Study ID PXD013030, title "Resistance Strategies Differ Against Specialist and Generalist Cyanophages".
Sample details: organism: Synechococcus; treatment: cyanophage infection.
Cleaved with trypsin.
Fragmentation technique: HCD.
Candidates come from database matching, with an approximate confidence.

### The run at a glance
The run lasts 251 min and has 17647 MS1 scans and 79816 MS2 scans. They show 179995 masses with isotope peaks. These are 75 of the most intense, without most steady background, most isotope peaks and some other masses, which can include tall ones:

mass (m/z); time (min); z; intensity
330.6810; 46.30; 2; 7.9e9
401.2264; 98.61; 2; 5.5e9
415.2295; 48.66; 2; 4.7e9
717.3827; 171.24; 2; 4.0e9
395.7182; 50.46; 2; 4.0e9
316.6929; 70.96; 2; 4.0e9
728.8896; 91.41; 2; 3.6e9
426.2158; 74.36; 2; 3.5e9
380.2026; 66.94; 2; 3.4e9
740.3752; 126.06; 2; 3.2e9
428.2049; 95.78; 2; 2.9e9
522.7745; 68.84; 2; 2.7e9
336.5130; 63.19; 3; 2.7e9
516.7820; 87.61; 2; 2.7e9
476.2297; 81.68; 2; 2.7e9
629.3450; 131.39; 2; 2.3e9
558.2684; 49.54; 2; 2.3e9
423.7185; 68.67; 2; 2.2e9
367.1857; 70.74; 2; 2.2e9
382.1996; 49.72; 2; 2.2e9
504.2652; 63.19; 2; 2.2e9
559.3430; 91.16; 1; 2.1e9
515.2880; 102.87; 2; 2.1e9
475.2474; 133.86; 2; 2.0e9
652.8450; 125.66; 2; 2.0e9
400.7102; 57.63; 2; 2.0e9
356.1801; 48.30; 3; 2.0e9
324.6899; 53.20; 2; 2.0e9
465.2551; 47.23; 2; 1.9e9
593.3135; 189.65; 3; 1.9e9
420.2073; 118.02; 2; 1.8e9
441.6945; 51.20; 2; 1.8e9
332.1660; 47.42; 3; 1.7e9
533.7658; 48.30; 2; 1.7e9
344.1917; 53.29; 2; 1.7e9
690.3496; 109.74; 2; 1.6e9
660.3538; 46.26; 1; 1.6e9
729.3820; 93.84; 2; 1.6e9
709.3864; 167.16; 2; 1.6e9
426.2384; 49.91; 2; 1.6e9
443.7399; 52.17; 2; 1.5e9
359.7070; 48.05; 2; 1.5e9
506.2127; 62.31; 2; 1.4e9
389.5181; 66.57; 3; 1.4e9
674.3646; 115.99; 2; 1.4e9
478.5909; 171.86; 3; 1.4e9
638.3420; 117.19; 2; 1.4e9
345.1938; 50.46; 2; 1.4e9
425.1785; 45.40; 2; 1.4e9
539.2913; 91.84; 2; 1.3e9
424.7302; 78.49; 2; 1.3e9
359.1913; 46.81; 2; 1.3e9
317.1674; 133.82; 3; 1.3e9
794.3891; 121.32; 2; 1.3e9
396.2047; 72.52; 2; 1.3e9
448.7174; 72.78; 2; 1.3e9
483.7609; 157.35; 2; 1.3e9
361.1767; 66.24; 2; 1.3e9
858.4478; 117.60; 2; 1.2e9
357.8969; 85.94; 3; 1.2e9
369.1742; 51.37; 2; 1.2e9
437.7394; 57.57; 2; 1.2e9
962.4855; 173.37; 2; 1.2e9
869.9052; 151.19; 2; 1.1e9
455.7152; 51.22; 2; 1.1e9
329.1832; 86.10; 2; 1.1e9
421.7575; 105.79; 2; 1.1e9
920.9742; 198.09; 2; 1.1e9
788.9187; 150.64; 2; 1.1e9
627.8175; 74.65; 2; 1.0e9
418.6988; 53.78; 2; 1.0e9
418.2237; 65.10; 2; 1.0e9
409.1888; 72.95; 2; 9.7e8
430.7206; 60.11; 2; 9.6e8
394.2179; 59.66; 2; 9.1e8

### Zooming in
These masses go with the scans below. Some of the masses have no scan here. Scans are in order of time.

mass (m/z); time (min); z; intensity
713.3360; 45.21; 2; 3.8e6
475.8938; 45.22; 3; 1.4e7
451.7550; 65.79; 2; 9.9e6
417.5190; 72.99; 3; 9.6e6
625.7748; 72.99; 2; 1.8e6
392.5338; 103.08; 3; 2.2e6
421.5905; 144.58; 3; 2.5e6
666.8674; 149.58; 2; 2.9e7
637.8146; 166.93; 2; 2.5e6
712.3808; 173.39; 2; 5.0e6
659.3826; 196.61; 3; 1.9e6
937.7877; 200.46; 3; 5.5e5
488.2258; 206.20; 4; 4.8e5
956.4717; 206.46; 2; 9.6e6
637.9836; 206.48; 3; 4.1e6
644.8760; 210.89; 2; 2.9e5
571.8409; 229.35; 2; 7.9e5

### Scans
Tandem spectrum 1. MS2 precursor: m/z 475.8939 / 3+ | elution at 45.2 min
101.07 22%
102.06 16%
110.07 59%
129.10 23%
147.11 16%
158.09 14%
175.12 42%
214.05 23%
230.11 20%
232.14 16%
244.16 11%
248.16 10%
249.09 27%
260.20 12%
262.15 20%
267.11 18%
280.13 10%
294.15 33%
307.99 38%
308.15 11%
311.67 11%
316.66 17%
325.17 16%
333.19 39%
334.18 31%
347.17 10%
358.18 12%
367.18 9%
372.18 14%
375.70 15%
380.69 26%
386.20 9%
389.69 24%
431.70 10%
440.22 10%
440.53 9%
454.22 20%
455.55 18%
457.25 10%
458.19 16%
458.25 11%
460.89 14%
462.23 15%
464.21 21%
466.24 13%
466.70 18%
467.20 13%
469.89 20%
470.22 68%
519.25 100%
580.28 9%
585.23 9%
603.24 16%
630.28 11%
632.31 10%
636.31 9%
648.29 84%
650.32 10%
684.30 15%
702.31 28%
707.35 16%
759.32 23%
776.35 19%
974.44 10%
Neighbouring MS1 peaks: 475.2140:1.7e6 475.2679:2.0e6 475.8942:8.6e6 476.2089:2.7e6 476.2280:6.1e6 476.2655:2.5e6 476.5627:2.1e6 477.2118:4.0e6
Peptide call: HEK[+57.0215]PTQEGETGR
Probability: 0.85
Peak assignments: immonium Q = 101.07; immonium E = 102.06; immonium H = 110.07; y1-NH3+ = 158.09; y1+ = 175.12; int TQ = 230.11; y2+ = 232.14; b2+ = 267.11; b5-H2O++ = 316.66; y3+ = 333.19; b6-H2O++ = 380.69; b6++ = 389.69; b7++ = 454.22; y4+ = 462.23; parent-H2O+++ = 469.89; parent-NH3+++ = 470.22; y5+ = 519.25; y10++ = 580.28; y6-H2O+ = 630.28; b5-H2O+ = 632.31; y6+ = 648.29; b5+ = 650.32; y7-NH3+ = 759.32; y7+ = 776.35; y9+ = 974.44

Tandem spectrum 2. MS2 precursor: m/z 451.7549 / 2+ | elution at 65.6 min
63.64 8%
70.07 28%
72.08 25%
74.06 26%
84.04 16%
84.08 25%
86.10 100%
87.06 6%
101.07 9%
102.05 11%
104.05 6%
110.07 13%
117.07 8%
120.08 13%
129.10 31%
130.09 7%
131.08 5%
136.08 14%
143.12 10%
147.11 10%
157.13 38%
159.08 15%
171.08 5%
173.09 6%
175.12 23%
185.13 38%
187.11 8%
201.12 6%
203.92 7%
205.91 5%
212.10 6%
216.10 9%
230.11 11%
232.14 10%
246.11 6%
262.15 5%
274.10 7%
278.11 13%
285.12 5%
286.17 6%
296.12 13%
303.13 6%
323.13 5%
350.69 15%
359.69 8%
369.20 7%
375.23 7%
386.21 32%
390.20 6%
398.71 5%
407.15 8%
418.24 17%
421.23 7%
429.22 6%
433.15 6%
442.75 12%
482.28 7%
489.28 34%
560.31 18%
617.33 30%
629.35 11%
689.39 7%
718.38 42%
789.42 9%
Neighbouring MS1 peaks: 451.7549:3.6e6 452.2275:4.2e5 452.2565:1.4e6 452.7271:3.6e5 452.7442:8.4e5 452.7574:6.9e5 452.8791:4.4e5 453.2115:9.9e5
Peptide call: LATGAASVGR
Probability: 0.99
Peak assignments: immonium V = 72.08; immonium T = 74.06; immonium L/I = 86.10; int TG-CO = 131.08; a2+ = 157.13; int TG = 159.08; int AT = 173.09; y1+ = 175.12; b2+ = 185.13; int SV = 187.11; int ATG-H2O = 212.10; int ATG = 230.11; y2+ = 232.14; b3+ = 286.17; y8-H2O++ = 350.69; y8++ = 359.69; y9-H2O++ = 386.21; y4+ = 418.24; y5+ = 489.28; y6+ = 560.31; y7+ = 617.33; y8+ = 718.38; y9+ = 789.42

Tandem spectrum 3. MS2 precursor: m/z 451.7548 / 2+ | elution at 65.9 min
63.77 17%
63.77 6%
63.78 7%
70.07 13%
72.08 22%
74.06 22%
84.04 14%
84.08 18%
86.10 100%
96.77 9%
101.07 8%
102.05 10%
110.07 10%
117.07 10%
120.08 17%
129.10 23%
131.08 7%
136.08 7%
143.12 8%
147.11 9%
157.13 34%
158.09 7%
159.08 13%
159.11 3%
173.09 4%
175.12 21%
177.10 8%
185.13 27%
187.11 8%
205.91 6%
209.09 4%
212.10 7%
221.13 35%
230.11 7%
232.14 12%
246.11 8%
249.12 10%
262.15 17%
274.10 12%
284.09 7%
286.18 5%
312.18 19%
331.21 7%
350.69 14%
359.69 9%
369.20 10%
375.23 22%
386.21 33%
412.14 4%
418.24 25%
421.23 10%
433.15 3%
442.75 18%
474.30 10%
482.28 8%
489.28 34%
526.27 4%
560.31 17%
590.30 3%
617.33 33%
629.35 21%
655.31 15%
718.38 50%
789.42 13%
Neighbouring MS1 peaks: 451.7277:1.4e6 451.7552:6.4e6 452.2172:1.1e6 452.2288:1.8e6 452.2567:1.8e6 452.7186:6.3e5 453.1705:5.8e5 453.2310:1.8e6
Same precursor as scan 2 and at about the same time. Recurring here: scan 2's y2+, y4+, y5+, y6+, y7+, y8+, y8++ and y9+.
Peptide call: LATGAASVGR
Probability: 0.99
Peak assignments: immonium V = 72.08; immonium T = 74.06; immonium L/I = 86.10; int TG-CO = 131.08; a2+ = 157.13; y1-NH3+ = 158.09; int TG = 159.08; int SV-CO = 159.11; int AT = 173.09; y1+ = 175.12; b2+ = 185.13; int SV = 187.11; int ATG-H2O = 212.10; int ATG = 230.11; y2+ = 232.14; b3+ = 286.18; y3+ = 331.21; y8-H2O++ = 350.69; y8++ = 359.69; y9-H2O++ = 386.21; y4+ = 418.24; parent-H2O++ = 442.75; y5+ = 489.28; y6+ = 560.31; y7+ = 617.33; y8+ = 718.38; y9+ = 789.42

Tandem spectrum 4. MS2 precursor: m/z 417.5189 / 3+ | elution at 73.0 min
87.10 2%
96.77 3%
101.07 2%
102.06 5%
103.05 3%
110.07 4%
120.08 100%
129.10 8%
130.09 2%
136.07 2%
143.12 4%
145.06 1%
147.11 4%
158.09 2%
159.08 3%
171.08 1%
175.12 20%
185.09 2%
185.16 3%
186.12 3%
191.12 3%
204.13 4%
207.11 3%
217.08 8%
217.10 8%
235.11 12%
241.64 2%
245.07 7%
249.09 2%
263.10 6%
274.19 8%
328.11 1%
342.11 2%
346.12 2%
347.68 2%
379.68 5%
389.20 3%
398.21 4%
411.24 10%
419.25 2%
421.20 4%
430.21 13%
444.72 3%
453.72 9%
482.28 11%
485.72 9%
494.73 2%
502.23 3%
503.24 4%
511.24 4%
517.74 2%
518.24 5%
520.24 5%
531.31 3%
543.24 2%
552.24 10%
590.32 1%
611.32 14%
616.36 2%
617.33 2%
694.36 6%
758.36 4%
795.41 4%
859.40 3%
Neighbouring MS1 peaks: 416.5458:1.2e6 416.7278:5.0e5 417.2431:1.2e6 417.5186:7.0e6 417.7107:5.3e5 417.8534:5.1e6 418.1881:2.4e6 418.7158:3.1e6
Peptide call: FDETM[+15.9949]EAHVR
Probability: 0.99
Peak assignments: immonium E = 102.06; immonium H = 110.07; immonium F = 120.08; y1-NH3+ = 158.09; y1+ = 175.12; a2+ = 235.11; y4++ = 241.64; int DE = 245.07; int TM[+15.9949] = 249.09; b2+ = 263.10; y2+ = 274.19; int DET-H2O = 328.11; int DET = 346.12; y6-CH4SO++ = 347.68; y6++ = 379.68; y7-CH4SO++ = 398.21; y3+ = 411.24; y7-H2O++ = 421.20; y7++ = 430.21; y4+ = 482.28; y8-H2O++ = 485.72; y8++ = 494.73; y9-CH4SO++ = 520.24; y9-H2O++ = 543.24; y9++ = 552.24; y5+ = 611.32; y6-CH4SO+ = 694.36; y6+ = 758.36; y7-CH4SO+ = 795.41; y7+ = 859.40

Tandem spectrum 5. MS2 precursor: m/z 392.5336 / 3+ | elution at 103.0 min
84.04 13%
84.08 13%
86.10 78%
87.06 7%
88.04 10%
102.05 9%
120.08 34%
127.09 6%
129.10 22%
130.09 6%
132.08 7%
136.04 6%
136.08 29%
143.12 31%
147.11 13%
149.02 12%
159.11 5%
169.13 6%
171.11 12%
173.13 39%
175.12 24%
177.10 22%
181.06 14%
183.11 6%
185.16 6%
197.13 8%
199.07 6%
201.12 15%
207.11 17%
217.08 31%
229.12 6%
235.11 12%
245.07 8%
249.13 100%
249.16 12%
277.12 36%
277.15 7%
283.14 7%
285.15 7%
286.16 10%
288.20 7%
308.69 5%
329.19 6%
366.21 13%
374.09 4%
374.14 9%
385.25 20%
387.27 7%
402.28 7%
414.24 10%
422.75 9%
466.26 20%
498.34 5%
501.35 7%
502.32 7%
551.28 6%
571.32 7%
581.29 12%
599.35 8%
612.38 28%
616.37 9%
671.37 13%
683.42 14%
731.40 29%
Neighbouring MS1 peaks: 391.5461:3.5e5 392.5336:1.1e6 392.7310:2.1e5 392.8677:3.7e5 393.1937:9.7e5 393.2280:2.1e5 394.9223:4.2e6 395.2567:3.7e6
Peptide call: DESIDDVVKR
Probability: 0.99
Peak assignments: immonium E-H2O = 84.04; immonium K-NH3 = 84.08; immonium L/I = 86.10; a1+ = 88.04; immonium E = 102.05; y1+ = 175.12; a2+ = 217.08; b2+ = 245.07; y5++ = 308.69; y6++ = 366.21; y3-NH3+ = 385.25; y3+ = 402.28; y7++ = 422.75; y8++ = 466.26; y4+ = 501.35; y5-NH3+ = 599.35; y5+ = 616.37; y6+ = 731.40

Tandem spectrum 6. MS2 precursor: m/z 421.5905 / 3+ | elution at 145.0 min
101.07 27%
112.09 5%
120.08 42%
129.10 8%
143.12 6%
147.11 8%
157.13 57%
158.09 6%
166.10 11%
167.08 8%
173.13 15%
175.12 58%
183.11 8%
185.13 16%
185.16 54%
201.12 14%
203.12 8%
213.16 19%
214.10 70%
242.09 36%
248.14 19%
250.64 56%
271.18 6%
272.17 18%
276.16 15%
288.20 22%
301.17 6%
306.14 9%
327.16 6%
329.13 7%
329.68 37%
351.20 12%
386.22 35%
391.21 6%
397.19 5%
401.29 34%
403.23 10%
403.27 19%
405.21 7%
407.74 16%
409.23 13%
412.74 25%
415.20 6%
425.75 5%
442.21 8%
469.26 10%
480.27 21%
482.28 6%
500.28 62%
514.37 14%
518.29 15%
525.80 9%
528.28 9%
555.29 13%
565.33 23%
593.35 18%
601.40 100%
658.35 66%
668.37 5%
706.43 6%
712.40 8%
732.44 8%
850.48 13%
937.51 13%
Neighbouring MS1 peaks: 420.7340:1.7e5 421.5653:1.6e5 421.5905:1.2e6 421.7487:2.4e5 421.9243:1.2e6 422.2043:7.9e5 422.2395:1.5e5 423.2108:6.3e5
Peptide call: LVLSGSLLAHPR
Probability: 0.99
Peak assignments: immonium R-NH3 = 112.09; y1-NH3+ = 158.09; y1+ = 175.12; a2+ = 185.16; b2+ = 213.16; y2+ = 272.17; y3+ = 409.23; y8++ = 425.75; y9++ = 469.26; y4+ = 480.27; y10++ = 525.80; y5+ = 593.35; y6+ = 706.43; y8+ = 850.48; y9+ = 937.51

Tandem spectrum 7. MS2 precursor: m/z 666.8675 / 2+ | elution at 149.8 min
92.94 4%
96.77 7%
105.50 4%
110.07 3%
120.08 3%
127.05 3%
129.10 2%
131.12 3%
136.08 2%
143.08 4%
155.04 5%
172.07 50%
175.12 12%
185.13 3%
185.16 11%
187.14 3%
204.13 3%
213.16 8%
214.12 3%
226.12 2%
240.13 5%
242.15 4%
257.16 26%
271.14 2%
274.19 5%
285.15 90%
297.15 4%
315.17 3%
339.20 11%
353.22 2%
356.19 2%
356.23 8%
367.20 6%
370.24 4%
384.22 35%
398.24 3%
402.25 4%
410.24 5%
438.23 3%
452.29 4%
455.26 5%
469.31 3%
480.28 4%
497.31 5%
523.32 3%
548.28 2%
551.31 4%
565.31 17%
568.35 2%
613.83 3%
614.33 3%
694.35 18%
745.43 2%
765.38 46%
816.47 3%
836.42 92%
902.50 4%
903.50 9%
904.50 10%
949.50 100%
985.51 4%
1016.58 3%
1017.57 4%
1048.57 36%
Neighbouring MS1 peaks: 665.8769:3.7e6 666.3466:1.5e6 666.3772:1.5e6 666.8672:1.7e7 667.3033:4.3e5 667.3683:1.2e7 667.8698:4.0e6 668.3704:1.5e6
Peptide call: no reliable match

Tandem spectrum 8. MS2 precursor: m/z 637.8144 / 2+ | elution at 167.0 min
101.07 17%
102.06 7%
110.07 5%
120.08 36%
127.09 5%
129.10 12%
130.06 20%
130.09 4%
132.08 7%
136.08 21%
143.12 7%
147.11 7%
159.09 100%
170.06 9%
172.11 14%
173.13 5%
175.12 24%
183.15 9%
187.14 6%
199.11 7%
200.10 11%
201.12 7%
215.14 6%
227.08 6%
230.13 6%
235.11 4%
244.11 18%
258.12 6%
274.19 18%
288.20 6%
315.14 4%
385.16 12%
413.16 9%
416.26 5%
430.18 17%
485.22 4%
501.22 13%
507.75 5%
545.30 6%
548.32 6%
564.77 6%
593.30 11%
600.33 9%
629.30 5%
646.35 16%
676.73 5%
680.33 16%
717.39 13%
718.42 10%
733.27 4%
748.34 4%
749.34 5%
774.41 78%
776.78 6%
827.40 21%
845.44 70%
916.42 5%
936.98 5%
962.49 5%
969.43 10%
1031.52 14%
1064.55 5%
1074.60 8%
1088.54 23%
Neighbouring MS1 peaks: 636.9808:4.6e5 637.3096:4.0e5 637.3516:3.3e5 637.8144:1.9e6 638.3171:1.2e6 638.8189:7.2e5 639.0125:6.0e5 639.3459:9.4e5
Peptide call: WGWAGATEQLR
Probability: 0.99
Peak assignments: immonium Q = 101.07; immonium E = 102.06; immonium W = 159.09; y1+ = 175.12; int AGA = 200.10; int WA-CO = 230.13; b2+ = 244.11; int WA = 258.12; y2+ = 288.20; int GWA = 315.14; y3+ = 416.26; b3+ = 430.18; b4+ = 501.22; y9-NH3++ = 507.75; y4+ = 545.30; parent-NH3++ = 629.30; y5+ = 646.35; y6+ = 717.39; y7+ = 774.41; y8+ = 845.44; y9+ = 1031.52; y10+ = 1088.54

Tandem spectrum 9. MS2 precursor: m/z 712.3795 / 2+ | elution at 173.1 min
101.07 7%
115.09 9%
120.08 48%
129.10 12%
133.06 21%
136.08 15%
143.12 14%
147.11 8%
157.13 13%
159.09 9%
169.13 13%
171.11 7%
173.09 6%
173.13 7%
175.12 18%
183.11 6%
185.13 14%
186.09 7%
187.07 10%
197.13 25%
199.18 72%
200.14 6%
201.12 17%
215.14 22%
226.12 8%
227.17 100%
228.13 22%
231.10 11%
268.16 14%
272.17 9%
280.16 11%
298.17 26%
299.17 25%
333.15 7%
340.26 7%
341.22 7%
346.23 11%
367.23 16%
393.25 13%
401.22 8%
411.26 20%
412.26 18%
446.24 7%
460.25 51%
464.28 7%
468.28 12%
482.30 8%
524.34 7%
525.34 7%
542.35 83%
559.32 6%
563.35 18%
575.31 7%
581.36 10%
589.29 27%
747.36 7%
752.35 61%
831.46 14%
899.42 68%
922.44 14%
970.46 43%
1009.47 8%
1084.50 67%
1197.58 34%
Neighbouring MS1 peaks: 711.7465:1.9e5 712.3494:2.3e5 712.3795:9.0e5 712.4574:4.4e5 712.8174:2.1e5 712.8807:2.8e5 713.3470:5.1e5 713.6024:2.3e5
Peptide call: ILINAFYEPSTR
Probability: 0.99
Peak assignments: immonium F = 120.08; immonium Y = 136.08; y1+ = 175.12; int NA = 186.09; a2+ = 199.18; int IN-CO = 200.14; b2+ = 227.17; int IN = 228.13; int INA = 299.17; int NAF = 333.15; b3+ = 340.26; int LIN = 341.22; int LINA = 412.26; int INAF = 446.24; y4+ = 460.25; b5+ = 525.34; y5+ = 589.29; y6+ = 752.35; y7+ = 899.42; y8+ = 970.46; y9+ = 1084.50; y10+ = 1197.58

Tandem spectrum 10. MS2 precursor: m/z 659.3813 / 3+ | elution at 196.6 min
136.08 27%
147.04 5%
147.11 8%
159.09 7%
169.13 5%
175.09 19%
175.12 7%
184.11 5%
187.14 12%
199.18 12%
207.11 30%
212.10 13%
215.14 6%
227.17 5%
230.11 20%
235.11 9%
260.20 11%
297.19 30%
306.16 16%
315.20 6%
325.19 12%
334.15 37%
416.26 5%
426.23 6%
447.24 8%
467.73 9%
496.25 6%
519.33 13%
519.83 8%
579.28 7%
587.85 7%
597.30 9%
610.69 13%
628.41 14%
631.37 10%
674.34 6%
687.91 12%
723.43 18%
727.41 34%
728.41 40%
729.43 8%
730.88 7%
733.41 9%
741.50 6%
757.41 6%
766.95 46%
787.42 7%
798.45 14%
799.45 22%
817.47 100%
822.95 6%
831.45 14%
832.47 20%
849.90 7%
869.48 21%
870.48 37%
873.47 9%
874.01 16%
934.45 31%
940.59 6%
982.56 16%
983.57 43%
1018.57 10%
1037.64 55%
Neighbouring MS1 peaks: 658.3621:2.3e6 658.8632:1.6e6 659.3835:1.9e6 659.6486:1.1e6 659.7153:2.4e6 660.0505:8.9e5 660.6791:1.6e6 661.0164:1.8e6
Peptide call: AGTITSALSHPGAALGLALVR
Probability: 0.99
Peak assignments: y1+ = 175.12; b3-H2O+ = 212.10; b3+ = 230.11; b4-H2O+ = 325.19; b5-H2O+ = 426.23; y12++ = 587.85; y6+ = 628.41; y13++ = 631.37; y14++ = 687.91; y15++ = 723.43; y7+ = 741.50; y16++ = 766.95; y17++ = 817.47; y18++ = 874.01; y10+ = 940.59; y11+ = 1037.64

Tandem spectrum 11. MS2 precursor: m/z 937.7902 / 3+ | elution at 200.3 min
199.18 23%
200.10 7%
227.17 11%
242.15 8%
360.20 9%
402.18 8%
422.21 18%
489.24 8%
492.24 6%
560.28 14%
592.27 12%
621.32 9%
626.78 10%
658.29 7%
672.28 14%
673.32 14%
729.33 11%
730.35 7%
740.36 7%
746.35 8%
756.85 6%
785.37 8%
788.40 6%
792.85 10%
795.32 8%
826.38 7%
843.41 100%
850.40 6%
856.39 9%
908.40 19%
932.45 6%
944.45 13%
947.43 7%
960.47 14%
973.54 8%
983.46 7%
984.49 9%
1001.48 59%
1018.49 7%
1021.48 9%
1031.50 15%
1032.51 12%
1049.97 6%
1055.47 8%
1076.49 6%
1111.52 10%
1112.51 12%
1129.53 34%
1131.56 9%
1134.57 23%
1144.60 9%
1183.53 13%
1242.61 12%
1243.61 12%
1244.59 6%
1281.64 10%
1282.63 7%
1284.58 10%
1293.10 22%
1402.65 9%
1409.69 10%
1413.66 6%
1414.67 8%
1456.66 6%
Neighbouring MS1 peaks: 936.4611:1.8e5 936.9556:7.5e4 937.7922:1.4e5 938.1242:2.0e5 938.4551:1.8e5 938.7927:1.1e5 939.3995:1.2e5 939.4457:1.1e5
Peptide call: LLPADSEHSAIFQC[+57.0215]LQGTPWAENAR
Probability: 0.99
Peak assignments: a2+ = 199.18; b2+ = 227.17; int LQ = 242.15; y3+ = 360.20; int QC[+57.0215]L = 402.18; y7++ = 422.21; y4+ = 489.24; y9-H2O++ = 492.24; y5+ = 560.28; y6-NH3+ = 729.33; y6+ = 746.35; y13-H2O++ = 756.85; b14++ = 785.37; y7-NH3+ = 826.38; y7+ = 843.41; b9-H2O+ = 932.45; y8+ = 944.45; y9-H2O+ = 983.46; y9+ = 1001.48; b10+ = 1021.48; y10-H2O+ = 1111.52; y10-NH3+ = 1112.51; y10+ = 1129.53; b11+ = 1134.57; y11+ = 1242.61; y11+ M+1 = 1243.61; b12+ = 1281.64; y23-NH3++ = 1284.58; y23++ = 1293.10; y12+ = 1402.65; b13+ = 1409.69

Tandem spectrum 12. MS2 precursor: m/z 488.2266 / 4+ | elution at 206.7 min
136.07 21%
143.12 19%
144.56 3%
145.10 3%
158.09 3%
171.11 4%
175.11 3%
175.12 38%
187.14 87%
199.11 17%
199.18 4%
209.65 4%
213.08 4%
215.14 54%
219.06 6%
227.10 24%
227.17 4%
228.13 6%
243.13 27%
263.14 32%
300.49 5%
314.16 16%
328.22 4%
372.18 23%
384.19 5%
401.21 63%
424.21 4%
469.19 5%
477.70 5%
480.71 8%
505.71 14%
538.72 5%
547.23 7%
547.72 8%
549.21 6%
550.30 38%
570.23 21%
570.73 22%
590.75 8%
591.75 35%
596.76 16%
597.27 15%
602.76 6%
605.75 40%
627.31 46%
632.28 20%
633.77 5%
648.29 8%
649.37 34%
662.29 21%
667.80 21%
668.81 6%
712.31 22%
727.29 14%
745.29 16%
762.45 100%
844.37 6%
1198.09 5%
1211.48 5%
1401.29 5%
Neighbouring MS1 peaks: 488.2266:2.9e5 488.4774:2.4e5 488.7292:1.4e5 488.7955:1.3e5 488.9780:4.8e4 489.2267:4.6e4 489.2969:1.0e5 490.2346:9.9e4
Peptide call: IEELMAAVDEAIPEPER and a calcium ion in place of two protons (+37.947 Da), position not fixed by the fragments
Probability: 0.90
Peak assignments: y1-NH3+ = 158.09; y1+ = 175.12; a2+ = 215.14; b2+ = 243.13; y5++ = 314.16; b3+ = 372.18; y3-NH3+ = 384.19; y3+ = 401.21; y9++ = 547.23; y9++ M+1 = 547.72; y10++ = 596.76; y5+ = 627.31; y11++ = 632.28; y12++ = 667.80

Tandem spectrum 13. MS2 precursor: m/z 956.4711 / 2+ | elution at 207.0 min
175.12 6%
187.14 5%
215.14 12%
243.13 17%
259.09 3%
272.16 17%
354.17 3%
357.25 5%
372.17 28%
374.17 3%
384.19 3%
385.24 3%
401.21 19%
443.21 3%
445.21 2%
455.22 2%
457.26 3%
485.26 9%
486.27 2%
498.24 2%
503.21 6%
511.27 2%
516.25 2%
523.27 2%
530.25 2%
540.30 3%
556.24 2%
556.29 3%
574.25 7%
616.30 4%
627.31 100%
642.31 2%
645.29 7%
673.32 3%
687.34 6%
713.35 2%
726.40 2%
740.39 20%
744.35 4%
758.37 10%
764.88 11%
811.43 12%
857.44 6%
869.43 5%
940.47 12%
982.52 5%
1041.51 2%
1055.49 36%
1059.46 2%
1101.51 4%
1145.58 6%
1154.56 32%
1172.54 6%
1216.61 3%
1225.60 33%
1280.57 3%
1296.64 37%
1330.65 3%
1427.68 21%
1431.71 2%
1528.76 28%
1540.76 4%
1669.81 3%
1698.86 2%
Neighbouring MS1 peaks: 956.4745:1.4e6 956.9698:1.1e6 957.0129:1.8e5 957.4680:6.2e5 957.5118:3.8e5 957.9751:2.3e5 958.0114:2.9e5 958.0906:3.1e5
Against scan 12, this peptide measures about 37.95 Da lighter. Shared peaks include scan 12's b2+, b3+, y1+, y3+ and y5+.
Peptide call: IEELMAAVDEAIPEPER
Probability: 0.99
Peak assignments: y1+ = 175.12; a2+ = 215.14; b2+ = 243.13; int EE = 259.09; b3-H2O+ = 354.17; b3+ = 372.17; int ELM = 374.17; y3-NH3+ = 384.19; y3+ = 401.21; int ELMA = 445.21; a4+ = 457.26; b4+ = 485.26; int EELM = 503.21; y4+ = 530.25; b5+ = 616.30; y5+ = 627.31; b6+ = 687.34; y6+ = 740.39; b7+ = 758.37; y7+ = 811.43; b8+ = 857.44; y8+ = 940.47; y9+ = 1055.49; b10+ = 1101.51; y10+ = 1154.56; b11+ = 1172.54; y11+ = 1225.60; y12+ = 1296.64; y13+ = 1427.68; y14+ = 1540.76; y15+ = 1669.81

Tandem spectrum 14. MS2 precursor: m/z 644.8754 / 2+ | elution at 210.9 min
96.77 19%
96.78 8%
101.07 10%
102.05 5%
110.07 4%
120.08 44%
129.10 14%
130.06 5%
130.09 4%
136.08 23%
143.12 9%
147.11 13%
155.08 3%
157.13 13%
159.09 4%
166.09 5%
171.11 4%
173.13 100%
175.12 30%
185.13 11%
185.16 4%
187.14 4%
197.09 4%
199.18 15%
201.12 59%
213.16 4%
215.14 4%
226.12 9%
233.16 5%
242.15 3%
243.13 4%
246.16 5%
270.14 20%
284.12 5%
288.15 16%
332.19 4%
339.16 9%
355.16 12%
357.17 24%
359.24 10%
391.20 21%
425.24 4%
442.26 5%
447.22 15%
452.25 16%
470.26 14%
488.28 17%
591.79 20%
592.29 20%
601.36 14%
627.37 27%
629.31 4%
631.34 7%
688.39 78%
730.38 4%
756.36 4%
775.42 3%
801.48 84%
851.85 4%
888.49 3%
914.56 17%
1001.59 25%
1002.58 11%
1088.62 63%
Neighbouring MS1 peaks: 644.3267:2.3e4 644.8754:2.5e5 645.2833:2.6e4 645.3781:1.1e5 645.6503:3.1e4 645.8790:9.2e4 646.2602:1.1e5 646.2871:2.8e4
Peptide call: SLSSLLSLEIAR
Probability: 0.99
Peak assignments: immonium E = 102.05; int IA-CO = 157.13; a2+ = 173.13; y1+ = 175.12; int IA = 185.13; b2+ = 201.12; int LE-CO = 215.14; int LE = 243.13; y2+ = 246.16; b3-H2O+ = 270.14; b3+ = 288.15; b4-H2O+ = 357.17; y3+ = 359.24; b5-H2O+ = 470.26; b5+ = 488.28; b6+ = 601.36; b7+ = 688.39; b8+ = 801.48; y8+ = 914.56; y9+ = 1001.59; y10+ = 1088.62

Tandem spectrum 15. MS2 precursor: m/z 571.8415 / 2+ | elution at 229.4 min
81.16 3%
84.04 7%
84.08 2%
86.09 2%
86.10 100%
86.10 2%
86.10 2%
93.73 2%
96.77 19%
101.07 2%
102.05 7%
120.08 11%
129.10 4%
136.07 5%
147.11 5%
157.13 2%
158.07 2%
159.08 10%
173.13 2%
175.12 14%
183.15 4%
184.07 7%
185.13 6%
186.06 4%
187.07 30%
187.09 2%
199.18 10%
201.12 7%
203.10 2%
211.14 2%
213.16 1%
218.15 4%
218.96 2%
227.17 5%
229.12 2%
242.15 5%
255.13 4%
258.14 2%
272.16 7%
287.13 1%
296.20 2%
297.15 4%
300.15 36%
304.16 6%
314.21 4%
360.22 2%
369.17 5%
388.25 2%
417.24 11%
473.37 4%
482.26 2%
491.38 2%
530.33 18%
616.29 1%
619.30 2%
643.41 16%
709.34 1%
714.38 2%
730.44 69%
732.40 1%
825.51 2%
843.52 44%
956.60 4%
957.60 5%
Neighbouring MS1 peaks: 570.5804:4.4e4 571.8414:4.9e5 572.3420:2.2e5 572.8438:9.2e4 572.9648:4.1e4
Peptide call: DALLSLLLER
Probability: 0.99
Peak assignments: immonium E-H2O = 84.04; immonium L/I = 86.10; immonium E = 102.05; int AL-CO = 157.13; a2+ = 159.08; int LS-CO = 173.13; y1+ = 175.12; int AL = 185.13; b2+ = 187.07; int LL-CO = 199.18; int LS = 201.12; int LL = 227.17; a3+ = 272.16; y2-NH3+ = 287.13; int LLS-H2O = 296.20; b3+ = 300.15; y2+ = 304.16; int LLS = 314.21; y3+ = 417.24; b5-H2O+ = 482.26; y4+ = 530.33; y5+ = 643.41; y6+ = 730.44; y7-H2O+ = 825.51; y7+ = 843.52; y8+ = 956.60

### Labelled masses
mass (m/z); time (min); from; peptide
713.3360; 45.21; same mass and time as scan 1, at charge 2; HEK[+57.0215]PTQEGETGR
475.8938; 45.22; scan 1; HEK[+57.0215]PTQEGETGR
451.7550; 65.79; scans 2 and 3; LATGAASVGR
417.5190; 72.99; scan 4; FDETM[+15.9949]EAHVR
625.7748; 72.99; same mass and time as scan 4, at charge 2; FDETM[+15.9949]EAHVR
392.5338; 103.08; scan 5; DESIDDVVKR
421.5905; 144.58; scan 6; LVLSGSLLAHPR
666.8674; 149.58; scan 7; not assigned
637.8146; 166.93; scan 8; WGWAGATEQLR
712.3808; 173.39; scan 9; ILINAFYEPSTR
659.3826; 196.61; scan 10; AGTITSALSHPGAALGLALVR
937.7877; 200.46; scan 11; LLPADSEHSAIFQC[+57.0215]LQGTPWAENAR
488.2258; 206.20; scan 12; IEELMAAVDEAIPEPER plus a calcium ion in place of two protons (+37.947 Da), site not determined
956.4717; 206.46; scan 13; IEELMAAVDEAIPEPER
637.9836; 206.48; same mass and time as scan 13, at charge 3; IEELMAAVDEAIPEPER
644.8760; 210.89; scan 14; SLSSLLSLEIAR
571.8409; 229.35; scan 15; DALLSLLLER